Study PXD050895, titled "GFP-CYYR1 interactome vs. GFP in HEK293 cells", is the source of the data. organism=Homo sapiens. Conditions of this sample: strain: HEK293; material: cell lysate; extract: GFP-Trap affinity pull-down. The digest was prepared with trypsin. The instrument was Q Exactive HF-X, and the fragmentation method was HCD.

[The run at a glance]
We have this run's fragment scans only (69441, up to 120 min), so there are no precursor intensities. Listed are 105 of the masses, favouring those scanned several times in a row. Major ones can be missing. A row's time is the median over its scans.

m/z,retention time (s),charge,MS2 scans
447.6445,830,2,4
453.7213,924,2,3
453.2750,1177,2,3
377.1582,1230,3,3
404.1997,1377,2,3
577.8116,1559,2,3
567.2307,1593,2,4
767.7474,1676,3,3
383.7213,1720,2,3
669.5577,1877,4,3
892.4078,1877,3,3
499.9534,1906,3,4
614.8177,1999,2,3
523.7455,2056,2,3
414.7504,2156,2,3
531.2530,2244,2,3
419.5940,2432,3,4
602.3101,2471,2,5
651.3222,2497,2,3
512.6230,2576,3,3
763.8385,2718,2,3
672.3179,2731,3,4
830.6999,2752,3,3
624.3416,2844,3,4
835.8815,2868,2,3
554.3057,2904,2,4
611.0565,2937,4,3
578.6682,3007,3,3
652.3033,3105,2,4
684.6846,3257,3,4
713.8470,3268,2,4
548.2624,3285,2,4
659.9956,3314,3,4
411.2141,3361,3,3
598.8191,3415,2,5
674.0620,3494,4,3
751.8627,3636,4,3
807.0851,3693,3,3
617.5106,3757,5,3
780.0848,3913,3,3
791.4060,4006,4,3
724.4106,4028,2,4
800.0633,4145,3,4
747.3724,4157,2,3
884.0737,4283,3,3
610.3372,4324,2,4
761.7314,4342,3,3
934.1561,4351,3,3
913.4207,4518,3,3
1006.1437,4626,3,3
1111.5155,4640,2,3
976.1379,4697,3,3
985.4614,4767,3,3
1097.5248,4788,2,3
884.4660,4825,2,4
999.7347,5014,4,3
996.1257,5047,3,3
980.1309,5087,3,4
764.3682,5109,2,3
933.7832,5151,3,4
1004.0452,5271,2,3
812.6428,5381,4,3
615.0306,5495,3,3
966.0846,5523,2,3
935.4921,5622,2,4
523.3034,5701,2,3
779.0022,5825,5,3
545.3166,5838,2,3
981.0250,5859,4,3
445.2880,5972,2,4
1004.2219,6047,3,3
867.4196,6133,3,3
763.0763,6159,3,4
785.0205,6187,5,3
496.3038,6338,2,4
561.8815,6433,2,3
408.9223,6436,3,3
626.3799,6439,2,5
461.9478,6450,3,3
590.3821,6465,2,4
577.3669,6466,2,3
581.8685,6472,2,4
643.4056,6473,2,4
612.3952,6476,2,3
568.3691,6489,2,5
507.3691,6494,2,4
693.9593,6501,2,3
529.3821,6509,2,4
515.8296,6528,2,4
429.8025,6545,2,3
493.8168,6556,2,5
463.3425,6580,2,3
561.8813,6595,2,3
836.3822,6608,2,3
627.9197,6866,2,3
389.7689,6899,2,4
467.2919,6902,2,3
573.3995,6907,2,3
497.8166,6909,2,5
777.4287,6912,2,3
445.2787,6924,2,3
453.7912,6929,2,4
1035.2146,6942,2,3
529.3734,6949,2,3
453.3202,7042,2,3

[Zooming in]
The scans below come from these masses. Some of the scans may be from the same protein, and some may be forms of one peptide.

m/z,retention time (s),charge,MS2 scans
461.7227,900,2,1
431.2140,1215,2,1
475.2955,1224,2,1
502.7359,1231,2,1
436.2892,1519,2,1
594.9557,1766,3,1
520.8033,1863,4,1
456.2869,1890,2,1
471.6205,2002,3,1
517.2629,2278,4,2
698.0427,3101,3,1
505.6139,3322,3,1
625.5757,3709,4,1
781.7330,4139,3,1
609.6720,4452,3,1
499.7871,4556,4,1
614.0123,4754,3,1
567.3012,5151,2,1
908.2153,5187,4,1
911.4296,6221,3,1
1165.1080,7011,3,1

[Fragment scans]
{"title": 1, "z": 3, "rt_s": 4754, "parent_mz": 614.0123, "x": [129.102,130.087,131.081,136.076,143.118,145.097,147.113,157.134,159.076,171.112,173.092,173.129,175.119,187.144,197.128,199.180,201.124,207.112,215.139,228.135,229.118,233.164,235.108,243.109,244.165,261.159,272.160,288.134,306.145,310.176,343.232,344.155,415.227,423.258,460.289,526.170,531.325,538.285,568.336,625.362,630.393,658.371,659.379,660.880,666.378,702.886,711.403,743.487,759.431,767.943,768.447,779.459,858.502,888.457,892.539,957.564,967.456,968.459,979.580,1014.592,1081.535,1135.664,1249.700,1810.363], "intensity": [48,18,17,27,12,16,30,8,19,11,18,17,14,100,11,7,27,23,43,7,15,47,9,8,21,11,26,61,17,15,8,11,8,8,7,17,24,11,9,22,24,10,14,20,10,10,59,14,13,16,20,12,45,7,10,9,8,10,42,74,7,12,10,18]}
Identified fragments: 147.11 = y1 +K; 310.18 = y2 +Y; 423.26 = y3 +L; 538.29 = y4 +D; 666.38 = y5 +K; 779.46 = y6 +L; 892.54 = y7 +L; 979.58 = y8 +S; 1135.66 = y10 +GV; 568.34 = y10++; 1249.70 = y11 +N; 625.36 = y11++; 660.88 = y12++ +A; 711.40 = y13++ +T; 767.94 = y14++ +I; 159.08 = b2 +AS; 306.15 = b3 +F; 129.10 = y1-H2O; 130.09 = y1-NH3; 531.33 = y9-NH3++; 702.89 = y13-NH3++; 759.43 = y14-NH3++; 288.13 = b3-H2O; 131.08 = a2; 243.11 = int ANG; 344.16 = int TANG; 136.08 = imm(Y); 768.45 = y14++ iso1
Rank 1: ASFITANGVSLLKDLYK, near certain
From: Protein unc-45 homolog A (UNC45A, Q9H3U1)
Probably co-isolated: TLGVDLVALATR (2+), giving 175.12 = y1; 215.14 = b2; 272.16 = b3; 460.29 = y4; 630.39 = y6; 858.50 = y8; 957.56 = y9; 1014.59 = y10

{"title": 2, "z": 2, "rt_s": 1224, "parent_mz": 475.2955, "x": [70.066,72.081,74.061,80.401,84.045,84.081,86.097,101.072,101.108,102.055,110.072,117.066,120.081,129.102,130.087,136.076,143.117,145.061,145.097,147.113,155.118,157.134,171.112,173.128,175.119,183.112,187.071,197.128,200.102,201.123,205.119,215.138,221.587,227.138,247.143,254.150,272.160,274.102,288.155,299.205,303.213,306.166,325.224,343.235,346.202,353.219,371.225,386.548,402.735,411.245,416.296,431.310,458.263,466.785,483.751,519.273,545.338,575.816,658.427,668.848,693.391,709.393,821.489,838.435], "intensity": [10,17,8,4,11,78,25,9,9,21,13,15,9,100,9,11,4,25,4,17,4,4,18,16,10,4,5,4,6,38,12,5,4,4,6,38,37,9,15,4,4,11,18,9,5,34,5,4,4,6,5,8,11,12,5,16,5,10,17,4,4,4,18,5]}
Identified fragments: 147.11 = y1 +K; 303.21 = y2 +R; 416.30 = y3 +I; 545.34 = y4 +E; 658.43 = y5 +I; 821.49 = y6 +Y; 411.25 = y6++; 129.10 = y1-H2O; 130.09 = y1-NH3; 402.74 = y6-NH3++; 101.11 = a1; 466.79 = parent-NH3++; 84.05 = imm(E-H2O); 84.08 = imm(K-NH3); 86.10 = imm(L/I); 102.06 = imm(E); 136.08 = imm(Y)
Rank 1: KYIEIRK, near certain
From: DNA-dependent protein kinase catalytic subunit (PRKDC, P78527)

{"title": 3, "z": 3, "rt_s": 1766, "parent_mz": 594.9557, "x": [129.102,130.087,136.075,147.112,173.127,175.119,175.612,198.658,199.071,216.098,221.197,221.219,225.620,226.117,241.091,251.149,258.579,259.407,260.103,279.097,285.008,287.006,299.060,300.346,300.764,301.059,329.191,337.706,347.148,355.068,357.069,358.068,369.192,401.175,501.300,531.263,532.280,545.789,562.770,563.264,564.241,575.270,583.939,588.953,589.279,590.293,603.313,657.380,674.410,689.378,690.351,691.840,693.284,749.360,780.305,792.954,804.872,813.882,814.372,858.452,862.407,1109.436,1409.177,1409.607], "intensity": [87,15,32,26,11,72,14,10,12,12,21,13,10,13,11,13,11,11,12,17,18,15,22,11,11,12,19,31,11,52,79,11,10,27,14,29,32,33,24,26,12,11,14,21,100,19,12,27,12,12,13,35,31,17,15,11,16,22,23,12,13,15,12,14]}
Identified fragments: 175.12 = y1 +R; 674.41 = y5; 337.71 = y5++; 545.79 = y9++; 691.84 = y11++ +YE; 749.36 = y12++ +D; 813.88 = y13++ +E; 401.18 = b3 +RED; 564.24 = b4 +Y; 693.28 = b5 +E; 347.15 = b5++; 780.31 = b6 +S; 1109.44 = b9 +QSN; 804.87 = b13++; 657.38 = y5-NH3; 329.19 = y5-NH3++; 858.45 = y7-NH3; 588.95 = parent-H2O+++; 589.28 = parent-NH3+++; 216.10 = int SQ; 279.10 = int DY; 136.08 = imm(Y)
Rank 1: REDYESQSNPVFRR, near certain
From: Chloride channel CLIC-like protein 1 (CLCC1, Q96S66)

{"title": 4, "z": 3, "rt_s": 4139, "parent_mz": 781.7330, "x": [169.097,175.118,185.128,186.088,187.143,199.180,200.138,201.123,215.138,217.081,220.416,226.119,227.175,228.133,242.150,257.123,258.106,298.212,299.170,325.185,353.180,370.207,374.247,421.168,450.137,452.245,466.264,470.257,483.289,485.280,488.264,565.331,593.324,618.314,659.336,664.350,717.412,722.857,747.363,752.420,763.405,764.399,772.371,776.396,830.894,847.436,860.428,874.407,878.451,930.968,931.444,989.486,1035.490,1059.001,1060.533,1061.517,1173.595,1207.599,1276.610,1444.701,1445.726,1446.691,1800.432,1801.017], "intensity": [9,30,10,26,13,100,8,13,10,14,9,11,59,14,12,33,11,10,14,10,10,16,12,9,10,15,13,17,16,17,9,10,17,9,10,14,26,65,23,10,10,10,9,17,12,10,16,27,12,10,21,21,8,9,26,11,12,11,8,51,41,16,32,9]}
Identified fragments: 175.12 = y1 +R; 374.25 = y3 +KA; 618.31 = y5 +ED; 747.36 = y6 +E; 989.49 = y8 +EI; 1060.53 = y9 +A; 1173.60 = y10 +L; 1276.61 = y11 +C; 1444.70 = y13 +PA; 722.86 = y13++; 830.89 = y15++ +SE; 874.41 = y16++ +S; 930.97 = y17++ +L; 1059.00 = y20++ +ANA; 227.18 = b2 +II; 298.21 = b3 +A; 483.29 = b5 +NA; 466.26 = b5-NH3; 752.42 = b8-H2O; 199.18 = a2; 169.10 = int PA; 185.13 = int IA; 186.09 = int AN; 200.14 = int KA; 201.12 = int LS; 217.08 = int SE; 257.12 = int ANA; 299.17 = int IAN; 370.21 = int IANA
Rank 1: IIANALSSEPACLAEIEEDKAR, near certain
From: DNA-dependent protein kinase catalytic subunit (PRKDC, P78527)

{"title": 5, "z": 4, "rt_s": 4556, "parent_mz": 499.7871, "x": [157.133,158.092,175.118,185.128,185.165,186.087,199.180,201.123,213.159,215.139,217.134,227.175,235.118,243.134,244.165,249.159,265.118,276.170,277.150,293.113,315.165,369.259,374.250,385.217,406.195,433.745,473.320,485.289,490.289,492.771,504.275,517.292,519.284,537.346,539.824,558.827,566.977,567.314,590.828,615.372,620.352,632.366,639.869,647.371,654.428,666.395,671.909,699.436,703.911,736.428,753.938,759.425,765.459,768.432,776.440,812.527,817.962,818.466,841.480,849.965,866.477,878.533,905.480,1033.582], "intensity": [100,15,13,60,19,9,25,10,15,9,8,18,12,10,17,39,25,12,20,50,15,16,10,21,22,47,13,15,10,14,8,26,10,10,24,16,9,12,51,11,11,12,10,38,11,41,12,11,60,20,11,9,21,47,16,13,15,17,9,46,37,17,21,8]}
Identified fragments: 666.40 = y5; 490.29 = y8++ +SLL; 539.82 = y9++ +V; 841.48 = y15++; 158.09 = b3++ +RAS; 759.43 = y14-NH3++
Rank 1: RASFITANGVSLLKDLYK, toss-up
From: Protein unc-45 homolog A (UNC45A, Q9H3U1), if the peptide is right

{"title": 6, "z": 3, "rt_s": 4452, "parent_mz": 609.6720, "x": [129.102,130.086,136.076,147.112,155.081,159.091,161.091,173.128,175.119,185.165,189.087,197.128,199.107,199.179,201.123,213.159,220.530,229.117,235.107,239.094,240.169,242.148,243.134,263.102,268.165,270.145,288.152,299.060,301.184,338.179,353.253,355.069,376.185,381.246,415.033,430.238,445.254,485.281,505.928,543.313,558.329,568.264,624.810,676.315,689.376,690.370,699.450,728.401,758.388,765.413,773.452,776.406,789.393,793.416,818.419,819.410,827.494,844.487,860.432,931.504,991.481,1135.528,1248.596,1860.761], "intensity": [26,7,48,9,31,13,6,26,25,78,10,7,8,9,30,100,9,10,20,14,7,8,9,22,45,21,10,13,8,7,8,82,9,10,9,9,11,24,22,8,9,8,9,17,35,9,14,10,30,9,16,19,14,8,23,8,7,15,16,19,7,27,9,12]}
Identified fragments: 175.12 = y1 +R; 338.18 = y2 +Y; 676.32 = y5 +SNH; 789.39 = y6 +L; 860.43 = y7 +A; 991.48 = y8 +M; 1135.53 = y10 +GS; 568.26 = y10++; 1248.60 = y11 +L; 624.81 = y11++; 758.39 = y14++ +PGL; 505.93 = y14+++; 213.16 = b2 +LV; 818.42 = b16-NH3++; 185.17 = a2; 268.17 = int PGL; 381.25 = int PGLL; 136.08 = imm(Y)
Rank 1: LVVPGLLGSMALSNHYR, near certain
From: F-box only protein 3 (FBXO3, Q9UK99)

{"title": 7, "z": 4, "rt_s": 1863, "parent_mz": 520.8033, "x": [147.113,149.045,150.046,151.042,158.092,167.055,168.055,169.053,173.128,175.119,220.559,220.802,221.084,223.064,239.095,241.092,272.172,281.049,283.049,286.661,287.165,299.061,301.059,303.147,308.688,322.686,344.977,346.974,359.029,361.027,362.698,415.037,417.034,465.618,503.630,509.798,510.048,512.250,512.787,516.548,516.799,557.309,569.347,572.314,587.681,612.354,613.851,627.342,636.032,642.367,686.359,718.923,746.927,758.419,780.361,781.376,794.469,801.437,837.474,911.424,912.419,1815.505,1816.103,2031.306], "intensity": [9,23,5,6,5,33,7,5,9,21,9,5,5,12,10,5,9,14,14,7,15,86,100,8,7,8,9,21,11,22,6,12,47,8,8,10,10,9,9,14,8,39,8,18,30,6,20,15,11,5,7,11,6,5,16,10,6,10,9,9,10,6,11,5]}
Identified fragments: 175.12 = y1 +R; 572.31 = y5; 286.66 = y5++; 686.36 = y6 +N; 557.31 = y10++; 613.85 = y11++ +I; 718.92 = y13++ +PI; 587.68 = y16+++ +PRA; 287.17 = b4++; 322.69 = b5++ +A; 569.35 = b10++; 465.62 = b12+++ +TR; 503.63 = b13+++ +N; 612.35 = b16+++ +PQT; 636.03 = b17+++ +A; 158.09 = y1-NH3; 512.79 = y9-H2O++; 303.15 = b2-NH3; 627.34 = b5-NH3; 362.70 = b6-NH3++; 837.47 = b7-NH3; 794.47 = b14-H2O++; 516.55 = parent-NH3++++; 516.80 = parent-NH3++++ iso1
Rank 1: YRPRAPIIAVTRNPQTAR, near certain
From: Pyruvate kinase PKM (PKM, P14618)

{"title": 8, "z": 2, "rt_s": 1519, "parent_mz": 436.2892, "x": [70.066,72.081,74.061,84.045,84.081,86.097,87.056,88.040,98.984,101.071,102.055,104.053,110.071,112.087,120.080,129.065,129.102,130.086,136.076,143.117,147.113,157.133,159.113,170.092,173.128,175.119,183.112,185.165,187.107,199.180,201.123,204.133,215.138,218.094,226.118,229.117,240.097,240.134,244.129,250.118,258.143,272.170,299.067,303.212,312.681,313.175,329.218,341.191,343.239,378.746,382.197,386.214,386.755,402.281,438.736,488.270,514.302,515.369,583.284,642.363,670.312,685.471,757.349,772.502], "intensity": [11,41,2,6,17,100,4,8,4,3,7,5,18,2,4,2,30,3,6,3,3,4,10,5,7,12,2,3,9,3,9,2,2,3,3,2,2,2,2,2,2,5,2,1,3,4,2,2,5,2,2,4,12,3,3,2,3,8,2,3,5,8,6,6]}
Identified fragments: 175.12 = y1 +R; 303.21 = y2 +K; 402.28 = y3 +V; 515.37 = y4 +L; 685.47 = y6 +GI; 343.24 = y6++; 772.50 = y7 +S; 386.76 = y7++; 187.11 = b2 +VS; 244.13 = b3 +G; 226.12 = b3-H2O; 159.11 = a2; 240.13 = int SGI-H2O; 258.14 = int SGI; 72.08 = imm(V); 84.08 = imm(K-NH3); 86.10 = imm(L/I); 112.09 = imm(R-NH3)
Rank 1: VSGILVKR, near certain
From: Cleavage and polyadenylation specificity factor subunit 3 (CPSF3, Q9UKF6)

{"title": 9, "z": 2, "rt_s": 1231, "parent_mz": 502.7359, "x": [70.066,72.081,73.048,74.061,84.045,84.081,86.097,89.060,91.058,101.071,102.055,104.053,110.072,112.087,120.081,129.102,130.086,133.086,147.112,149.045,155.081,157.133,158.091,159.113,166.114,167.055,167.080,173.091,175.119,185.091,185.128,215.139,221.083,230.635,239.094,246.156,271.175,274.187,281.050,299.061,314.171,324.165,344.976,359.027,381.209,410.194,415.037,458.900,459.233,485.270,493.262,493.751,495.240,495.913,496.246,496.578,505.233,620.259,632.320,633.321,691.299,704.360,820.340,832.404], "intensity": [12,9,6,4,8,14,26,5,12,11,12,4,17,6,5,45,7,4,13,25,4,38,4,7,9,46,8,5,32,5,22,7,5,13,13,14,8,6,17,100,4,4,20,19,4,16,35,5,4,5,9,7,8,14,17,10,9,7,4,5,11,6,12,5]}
Identified fragments: 175.12 = y1 +R; 246.16 = y2 +A; 505.23 = y5 +SGD; 620.26 = y6 +D; 691.30 = y7 +A; 820.34 = y8 +E; 185.13 = b2 +AL; 314.17 = b3 +E; 158.09 = y1-NH3; 157.13 = a2; 84.05 = imm(E-H2O); 86.10 = imm(L/I); 102.06 = imm(E); 112.09 = imm(R-NH3)
Rank 1: ALEADSGDAR, near certain
From: Suppressor APC domain-containing protein 2 (SAPCD2, Q86UD0)

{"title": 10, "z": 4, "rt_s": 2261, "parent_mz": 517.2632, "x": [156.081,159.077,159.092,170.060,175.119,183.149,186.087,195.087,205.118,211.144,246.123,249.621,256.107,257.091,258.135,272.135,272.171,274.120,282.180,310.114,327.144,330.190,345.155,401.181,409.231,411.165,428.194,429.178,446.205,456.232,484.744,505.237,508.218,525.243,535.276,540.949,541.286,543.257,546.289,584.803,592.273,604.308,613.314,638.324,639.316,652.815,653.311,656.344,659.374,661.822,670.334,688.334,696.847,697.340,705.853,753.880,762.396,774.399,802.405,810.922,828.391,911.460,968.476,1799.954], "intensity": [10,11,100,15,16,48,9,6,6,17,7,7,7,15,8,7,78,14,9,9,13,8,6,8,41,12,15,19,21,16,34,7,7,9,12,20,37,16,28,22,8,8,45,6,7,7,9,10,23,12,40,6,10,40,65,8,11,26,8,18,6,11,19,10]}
Identified fragments: 175.12 = y1 +R; 546.29 = y5; 774.40 = y14-NH3++
Rank 1: ATSEIFHSQSFLATGSNLR, toss-up
From: Septin-10 (SEPTIN10, Q9P0V9), if the peptide is right

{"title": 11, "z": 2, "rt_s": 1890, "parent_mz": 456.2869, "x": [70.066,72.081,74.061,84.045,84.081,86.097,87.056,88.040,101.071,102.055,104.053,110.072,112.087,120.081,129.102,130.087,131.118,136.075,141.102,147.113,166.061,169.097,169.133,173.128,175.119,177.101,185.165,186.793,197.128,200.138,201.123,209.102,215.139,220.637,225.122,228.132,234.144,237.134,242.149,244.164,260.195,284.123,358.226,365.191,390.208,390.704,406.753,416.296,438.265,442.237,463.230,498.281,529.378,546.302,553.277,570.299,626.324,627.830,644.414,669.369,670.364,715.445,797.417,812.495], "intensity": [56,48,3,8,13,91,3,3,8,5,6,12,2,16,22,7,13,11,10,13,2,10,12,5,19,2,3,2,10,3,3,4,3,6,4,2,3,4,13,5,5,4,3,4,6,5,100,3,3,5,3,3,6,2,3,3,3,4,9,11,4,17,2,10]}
Identified fragments: 175.12 = y1 +R; 416.30 = y3 +LK; 529.38 = y4 +L; 644.41 = y5 +D; 715.45 = y6 +A; 358.23 = y6++; 812.50 = y7 +P; 406.75 = y7++; 197.13 = b2 +VP; 169.13 = a2; 141.10 = int PA-CO; 169.10 = int PA; 284.12 = int PAD; 70.07 = imm(P); 72.08 = imm(V); 84.08 = imm(K-NH3); 86.10 = imm(L/I); 88.04 = imm(D); 112.09 = imm(R-NH3)
Rank 1: VPADLLKR, near certain
From: DNA-dependent protein kinase catalytic subunit (PRKDC, P78527)

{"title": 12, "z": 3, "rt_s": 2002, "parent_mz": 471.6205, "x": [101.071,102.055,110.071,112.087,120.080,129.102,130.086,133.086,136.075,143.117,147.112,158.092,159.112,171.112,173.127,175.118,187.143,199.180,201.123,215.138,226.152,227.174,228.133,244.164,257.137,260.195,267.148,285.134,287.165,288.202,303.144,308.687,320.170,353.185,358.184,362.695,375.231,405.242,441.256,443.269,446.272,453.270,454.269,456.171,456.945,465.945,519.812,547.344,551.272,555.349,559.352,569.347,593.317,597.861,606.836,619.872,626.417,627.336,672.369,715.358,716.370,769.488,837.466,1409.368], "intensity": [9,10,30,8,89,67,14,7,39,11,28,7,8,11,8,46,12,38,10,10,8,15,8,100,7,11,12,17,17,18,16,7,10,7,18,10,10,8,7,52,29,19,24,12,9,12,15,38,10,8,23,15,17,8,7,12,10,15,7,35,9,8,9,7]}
Compared with scan 7, this peptide measures about 667.34 Da lighter. Shared peaks include scan 7's b4++, b10++ and y1.
Identified fragments: 175.12 = y1 +R; 375.23 = y3 +VT; 446.27 = y4 +A; 559.35 = y5 +I; 769.49 = y7 +PI; 547.34 = y10++ +PRA; 320.17 = b2 +YR; 287.17 = b4++ +PR; 519.81 = b9++; 569.35 = b10++ +V; 619.87 = b11++ +T; 158.09 = y1-NH3; 303.14 = b2-NH3; 627.34 = b5-NH3; 362.70 = b6-NH3++; 837.47 = b7-NH3; 465.95 = parent-NH3+++; 112.09 = imm(R-NH3); 136.08 = imm(Y)
Rank 1: YRPRAPIIAVTR, near certain
From: Pyruvate kinase PKM (PKM, P14618)

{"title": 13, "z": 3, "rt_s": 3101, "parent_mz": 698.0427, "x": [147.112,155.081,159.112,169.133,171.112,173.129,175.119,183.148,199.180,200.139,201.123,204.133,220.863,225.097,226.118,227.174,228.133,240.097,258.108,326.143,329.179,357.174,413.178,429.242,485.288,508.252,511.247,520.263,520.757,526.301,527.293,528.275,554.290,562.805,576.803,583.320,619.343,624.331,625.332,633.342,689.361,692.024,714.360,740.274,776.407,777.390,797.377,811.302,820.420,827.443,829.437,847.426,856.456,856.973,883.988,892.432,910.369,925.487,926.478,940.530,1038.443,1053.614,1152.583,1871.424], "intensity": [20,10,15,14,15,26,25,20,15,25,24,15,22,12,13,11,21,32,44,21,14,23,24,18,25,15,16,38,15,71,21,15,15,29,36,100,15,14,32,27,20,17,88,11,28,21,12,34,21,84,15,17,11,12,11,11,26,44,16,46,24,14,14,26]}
Identified fragments: 147.11 = y1 +K; 204.13 = y2 +G; 429.24 = y5 +PGA; 526.30 = y6 +P; 583.32 = y7 +G; 714.36 = y8 +M; 827.44 = y9 +L; 940.53 = y10 +I; 1053.61 = y11 +I; 883.99 = y18++; 326.14 = b3 +STH; 413.18 = b4 +S; 625.33 = b6 +LV; 797.38 = b8 +GD; 925.49 = b9 +K; 520.26 = b10++ +N; 1152.58 = b11 +I; 576.80 = b11++; 633.34 = b12++ +I; 508.25 = b5-H2O; 511.25 = b10-H2O++; 624.33 = b12-H2O++; 155.08 = int GP; 173.13 = int SL-CO; 199.18 = int II-CO; 200.14 = int NI-CO; 201.12 = int SL; 225.10 = int HS; 226.12 = int PGA; 227.17 = int II; 228.13 = int NI
Rank 1: STHSLVGDKNIILMGPPGAGK, near certain
From: Threonine synthase-like 1 (THNSL1, Q8IYQ7)

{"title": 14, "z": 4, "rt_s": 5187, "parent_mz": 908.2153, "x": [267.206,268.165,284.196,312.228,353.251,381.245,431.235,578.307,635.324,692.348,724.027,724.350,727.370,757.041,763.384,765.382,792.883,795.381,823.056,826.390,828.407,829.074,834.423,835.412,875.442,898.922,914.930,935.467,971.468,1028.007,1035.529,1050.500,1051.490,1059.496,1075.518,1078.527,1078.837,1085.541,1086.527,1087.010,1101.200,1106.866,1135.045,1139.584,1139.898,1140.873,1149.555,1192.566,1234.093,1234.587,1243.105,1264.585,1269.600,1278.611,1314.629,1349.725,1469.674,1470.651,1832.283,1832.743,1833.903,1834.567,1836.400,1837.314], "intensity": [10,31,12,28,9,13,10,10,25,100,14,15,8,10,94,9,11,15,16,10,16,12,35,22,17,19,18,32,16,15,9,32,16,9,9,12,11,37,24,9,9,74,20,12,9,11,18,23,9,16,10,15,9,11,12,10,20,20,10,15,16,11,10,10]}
Identified fragments: 431.24 = y3 +QQR; 578.31 = y4 +F; 635.32 = y5 +G; 692.35 = y6 +G; 763.38 = y7 +A; 834.42 = y8 +A; 935.47 = y9 +T; 1050.50 = y10 +D; 1149.56 = y11 +V; 1264.59 = y12 +D; 1469.67 = y27++; 1106.87 = y31+++; 1139.90 = y32+++ +V; 312.23 = b3 +LVV; 268.17 = int PGL; 284.20 = int GLL
Rank 1: LVVPGLLGSMALSNHYRSEDLLDVDTAAGGFQQR, very likely
From: F-box only protein 3 (FBXO3, Q9UK99)

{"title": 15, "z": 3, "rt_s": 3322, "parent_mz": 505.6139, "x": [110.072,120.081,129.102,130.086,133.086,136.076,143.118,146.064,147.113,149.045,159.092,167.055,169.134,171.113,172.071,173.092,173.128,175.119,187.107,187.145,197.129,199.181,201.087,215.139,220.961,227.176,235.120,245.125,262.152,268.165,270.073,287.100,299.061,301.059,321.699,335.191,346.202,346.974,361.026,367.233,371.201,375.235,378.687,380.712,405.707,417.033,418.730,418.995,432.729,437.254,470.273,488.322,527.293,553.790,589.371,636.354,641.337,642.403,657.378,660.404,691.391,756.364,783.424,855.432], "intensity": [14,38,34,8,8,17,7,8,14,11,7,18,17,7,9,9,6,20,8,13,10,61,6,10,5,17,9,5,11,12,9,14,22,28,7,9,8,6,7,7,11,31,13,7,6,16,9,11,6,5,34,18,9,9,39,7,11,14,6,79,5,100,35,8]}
Identified fragments: 175.12 = y1 +R; 262.15 = y2 +S; 375.24 = y3 +L; 488.32 = y4 +I; 589.37 = y5 +T; 660.40 = y6 +A; 371.20 = b3 +RDV; 470.27 = b4 +V; 527.29 = b5 +G; 641.34 = b6 +N; 756.36 = b7 +D; 378.69 = b7++; 855.43 = b8 +V; 245.13 = y2-NH3; 321.70 = y6-H2O++; 143.12 = int VA-CO; 171.11 = int VA; 172.07 = int GN; 173.09 = int AT; 187.15 = int TI-CO; 197.13 = int TI-H2O; 199.18 = int IL-CO; 215.14 = int TI; 227.18 = int IL; 287.10 = int GND
Rank 1: RDVVGNDVATILSR, near certain
From: Actin-binding protein WASF2 (WASF2, Q9Y6W5)

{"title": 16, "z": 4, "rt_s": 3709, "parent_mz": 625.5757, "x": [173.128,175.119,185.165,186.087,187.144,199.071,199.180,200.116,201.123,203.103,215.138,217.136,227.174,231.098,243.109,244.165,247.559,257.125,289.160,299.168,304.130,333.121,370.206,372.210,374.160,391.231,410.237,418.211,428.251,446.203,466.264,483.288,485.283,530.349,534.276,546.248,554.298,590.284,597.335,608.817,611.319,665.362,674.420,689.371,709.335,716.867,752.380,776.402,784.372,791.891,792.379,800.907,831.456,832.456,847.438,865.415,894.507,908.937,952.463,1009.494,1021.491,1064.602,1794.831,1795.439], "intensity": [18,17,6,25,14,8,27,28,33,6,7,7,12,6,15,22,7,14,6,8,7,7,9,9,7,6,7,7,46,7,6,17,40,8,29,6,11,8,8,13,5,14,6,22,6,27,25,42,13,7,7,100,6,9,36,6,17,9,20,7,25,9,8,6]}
Relative to scan 4, the neutral mass is about 156.10 Da heavier. The peaks in common include that scan's b2, b5 and y1. Moved by the same mass, divided by the ion's charge: scan 4's y3 to 530.35 (y4 here), y13++ to 800.91 (y14++ here), y15++ to 908.94 (y16++ here), y16++ to 952.46 (y17++ here).
Identified fragments: 175.12 = y1 +R; 530.35 = y4 +KAR; 608.82 = y10++; 665.36 = y11++ +L; 716.87 = y12++ +C; 752.38 = y13++ +A; 800.91 = y14++ +P; 534.28 = y14+++; 865.42 = y15++ +E; 908.94 = y16++ +S; 952.46 = y17++ +S; 227.17 = b2 +II; 483.29 = b5 +ANA; 791.89 = y14-H2O++; 466.26 = b5-NH3; 199.18 = a2; 257.13 = int ANA; 299.17 = int IAN; 370.21 = int IANA
Rank 1: IIANALSSEPACLAEIEEDKARR, near certain
From: DNA-dependent protein kinase catalytic subunit (PRKDC, P78527)

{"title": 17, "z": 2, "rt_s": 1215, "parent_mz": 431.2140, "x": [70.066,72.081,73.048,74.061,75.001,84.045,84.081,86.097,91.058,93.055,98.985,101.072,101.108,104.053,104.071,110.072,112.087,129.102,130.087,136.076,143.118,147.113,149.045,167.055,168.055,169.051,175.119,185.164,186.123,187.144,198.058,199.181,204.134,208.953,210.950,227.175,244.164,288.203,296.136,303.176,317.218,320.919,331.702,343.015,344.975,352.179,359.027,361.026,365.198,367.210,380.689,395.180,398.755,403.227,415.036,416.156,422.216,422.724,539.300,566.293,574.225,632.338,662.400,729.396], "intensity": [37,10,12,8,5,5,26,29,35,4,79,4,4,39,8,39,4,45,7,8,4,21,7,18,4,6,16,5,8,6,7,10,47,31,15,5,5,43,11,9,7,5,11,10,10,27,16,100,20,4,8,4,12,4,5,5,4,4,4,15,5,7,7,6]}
Identified fragments: 175.12 = y1 +R; 288.20 = y2 +L; 403.23 = y3 +D; 566.29 = y4 +Y; 352.18 = y5++ +H; 380.69 = y6++ +G; 296.14 = b3 +TGH; 574.23 = b5 +YD; 74.06 = a1; 416.16 = int HYD; 86.10 = imm(L/I); 110.07 = imm(H); 112.09 = imm(R-NH3); 136.08 = imm(Y)
Rank 1: TGHYDLR, near certain
From: Threonine synthase-like 1 (THNSL1, Q8IYQ7)

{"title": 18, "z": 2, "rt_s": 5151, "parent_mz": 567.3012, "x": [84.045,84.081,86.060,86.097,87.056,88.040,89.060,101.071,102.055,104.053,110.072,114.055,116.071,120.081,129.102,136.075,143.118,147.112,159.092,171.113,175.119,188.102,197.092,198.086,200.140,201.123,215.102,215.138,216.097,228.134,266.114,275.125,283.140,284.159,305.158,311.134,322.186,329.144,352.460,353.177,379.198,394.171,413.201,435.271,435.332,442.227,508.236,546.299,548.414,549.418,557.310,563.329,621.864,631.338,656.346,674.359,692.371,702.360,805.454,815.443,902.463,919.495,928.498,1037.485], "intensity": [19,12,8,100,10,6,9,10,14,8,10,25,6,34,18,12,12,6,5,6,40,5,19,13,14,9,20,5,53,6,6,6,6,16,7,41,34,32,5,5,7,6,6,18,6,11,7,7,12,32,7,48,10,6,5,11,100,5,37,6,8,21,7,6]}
Identified fragments: 175.12 = y1 +R; 322.19 = y2 +F; 435.27 = y3 +I; 563.33 = y4 +Q; 692.37 = y5 +E; 805.45 = y6 +I; 919.50 = y7 +N; 114.06 = b1 +(ac)-A; 215.10 = b2 +T; 329.14 = b3 +N; 442.23 = b4 +I; 305.16 = y2-NH3; 546.30 = y4-NH3; 674.36 = y5-H2O; 902.46 = y7-NH3; 197.09 = b2-H2O; 311.13 = b3-H2O; 86.06 = a1; 188.10 = int TN-CO; 198.09 = int TN-H2O; 200.14 = int NI-CO; 216.10 = int TN; 228.13 = int NI; 84.05 = imm(E-H2O); 86.10 = imm(L/I); 87.06 = imm(N); 101.07 = imm(Q); 102.06 = imm(E); 120.08 = imm(F)
Rank 1: (ac)-ATNIEQIFR, near certain
From: Protein SON (SON, P18583)

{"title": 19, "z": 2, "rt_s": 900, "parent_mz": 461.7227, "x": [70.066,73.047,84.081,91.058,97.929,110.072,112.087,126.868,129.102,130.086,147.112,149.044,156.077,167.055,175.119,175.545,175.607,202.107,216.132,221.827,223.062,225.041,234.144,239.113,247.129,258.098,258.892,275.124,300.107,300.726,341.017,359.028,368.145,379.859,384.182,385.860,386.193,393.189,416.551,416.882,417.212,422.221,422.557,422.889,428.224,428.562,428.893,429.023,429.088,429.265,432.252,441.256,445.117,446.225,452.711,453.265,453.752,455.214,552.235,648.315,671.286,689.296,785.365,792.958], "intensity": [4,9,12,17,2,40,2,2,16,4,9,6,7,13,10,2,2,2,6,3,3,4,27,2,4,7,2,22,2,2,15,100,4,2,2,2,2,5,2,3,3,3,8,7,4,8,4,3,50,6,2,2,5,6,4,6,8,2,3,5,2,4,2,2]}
Identified fragments: 147.11 = y1 +K; 234.14 = y2 +S; 446.23 = y4 +PD; 648.32 = y6 +TT; 785.37 = y7 +H; 393.19 = y7++; 275.12 = b2 +HH; 239.11 = b4++ +TT; 689.30 = b6 +PD; 129.10 = y1-H2O; 130.09 = y1-NH3; 216.13 = y2-H2O; 384.18 = y7-H2O++; 671.29 = b6-H2O; 247.13 = a2; 452.71 = parent-H2O++; 70.07 = imm(P); 84.08 = imm(K-NH3); 110.07 = imm(H)
Rank 1: HHTTPDSK, very likely
From: All trans-polyprenyl-diphosphate synthase PDSS1 (PDSS1, Q5T2R2)

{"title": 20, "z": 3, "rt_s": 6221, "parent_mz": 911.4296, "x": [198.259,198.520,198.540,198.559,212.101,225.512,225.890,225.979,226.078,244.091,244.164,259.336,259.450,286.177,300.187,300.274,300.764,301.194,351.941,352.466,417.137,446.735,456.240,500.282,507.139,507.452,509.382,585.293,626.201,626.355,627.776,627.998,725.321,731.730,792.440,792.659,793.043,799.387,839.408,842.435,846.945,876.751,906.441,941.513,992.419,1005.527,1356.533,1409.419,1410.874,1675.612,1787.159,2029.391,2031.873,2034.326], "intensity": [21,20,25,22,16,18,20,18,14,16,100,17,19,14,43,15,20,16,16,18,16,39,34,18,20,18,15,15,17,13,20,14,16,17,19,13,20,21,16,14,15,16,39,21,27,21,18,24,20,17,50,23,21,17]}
Identified fragments: 244.16 = y2 +PK; 456.24 = y4 +PD; 585.29 = y5 +E; 992.42 = y8 +DYE; 1356.53 = y11 +NSY; 300.19 = b3 +SVL; 500.28 = b5-H2O
Rank 1: SVLFAVASALVNCTNSYDYEEPDPK, very likely
From: Protein unc-45 homolog A (UNC45A, Q9H3U1)

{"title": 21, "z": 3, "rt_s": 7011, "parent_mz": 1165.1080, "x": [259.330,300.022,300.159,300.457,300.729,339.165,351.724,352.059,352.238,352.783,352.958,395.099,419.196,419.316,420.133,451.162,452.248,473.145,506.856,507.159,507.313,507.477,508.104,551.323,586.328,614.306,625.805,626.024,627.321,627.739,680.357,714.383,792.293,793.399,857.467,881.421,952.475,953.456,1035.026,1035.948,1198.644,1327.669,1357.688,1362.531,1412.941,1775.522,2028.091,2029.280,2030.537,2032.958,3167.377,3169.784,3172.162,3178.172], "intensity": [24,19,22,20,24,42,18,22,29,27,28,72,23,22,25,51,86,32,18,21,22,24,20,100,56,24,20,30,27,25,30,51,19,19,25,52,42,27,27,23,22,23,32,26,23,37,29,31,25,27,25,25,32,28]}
Identified fragments: no assignments
Rank 1: unassigned

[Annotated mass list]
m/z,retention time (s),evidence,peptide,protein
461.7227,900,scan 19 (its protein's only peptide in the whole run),HHTTPDSK,PDSS1 (rests on one peptide)
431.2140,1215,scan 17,TGHYDLR,THNSL1
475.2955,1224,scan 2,KYIEIRK,PRKDC
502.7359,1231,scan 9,ALEADSGDAR,SAPCD2
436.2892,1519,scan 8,VSGILVKR,CPSF3
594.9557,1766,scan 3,REDYESQSNPVFRR,CLCC1
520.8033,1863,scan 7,YRPRAPIIAVTRNPQTAR,PKM
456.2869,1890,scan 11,VPADLLKR,PRKDC
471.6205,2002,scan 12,YRPRAPIIAVTR,PKM
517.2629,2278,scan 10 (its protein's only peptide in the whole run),ATSEIFHSQSFLATGSNLR (uncertain),"SEPTIN10, if the peptide is right (rests on one peptide)"
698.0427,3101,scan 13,STHSLVGDKNIILMGPPGAGK,THNSL1
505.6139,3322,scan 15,RDVVGNDVATILSR,WASF2
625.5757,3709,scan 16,IIANALSSEPACLAEIEEDKARR,PRKDC
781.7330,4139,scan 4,IIANALSSEPACLAEIEEDKAR,PRKDC
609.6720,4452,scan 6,LVVPGLLGSMALSNHYR,FBXO3
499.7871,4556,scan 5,RASFITANGVSLLKDLYK (only a guess),"UNC45A, if the peptide is right"
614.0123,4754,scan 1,ASFITANGVSLLKDLYK,UNC45A
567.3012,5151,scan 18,(ac)-ATNIEQIFR,SON
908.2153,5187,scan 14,LVVPGLLGSMALSNHYRSEDLLDVDTAAGGFQQR,FBXO3
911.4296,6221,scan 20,SVLFAVASALVNCTNSYDYEEPDPK,UNC45A
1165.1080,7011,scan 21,unassigned,-

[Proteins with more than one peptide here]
- Scans 1 and 20: 2 peptides of Protein unc-45 homolog A (UNC45A, Q9H3U1). These scans cover residues 471-487 and 584-608 of its 944 residues. Scan 5 may belong here too.
- Scans 2, 4, 11 and 16: 4 peptides of DNA-dependent protein kinase catalytic subunit (PRKDC, P78527). These scans cover residues 2003-2009, 3336-3358 and 3878-3885 of its 4128 residues.
- Scans 6 and 14: 2 peptides of F-box only protein 3 (FBXO3, Q9UK99). These scans cover residues 154-187 of its 471 residues.
- Scans 7 and 12: 2 peptides of Pyruvate kinase PKM (PKM, P14618). These scans cover residues 444-461 of its 531 residues.
- Scans 13 and 17: 2 peptides of Threonine synthase-like 1 (THNSL1, Q8IYQ7). These scans cover residues 48-68 and 546-552 of its 743 residues.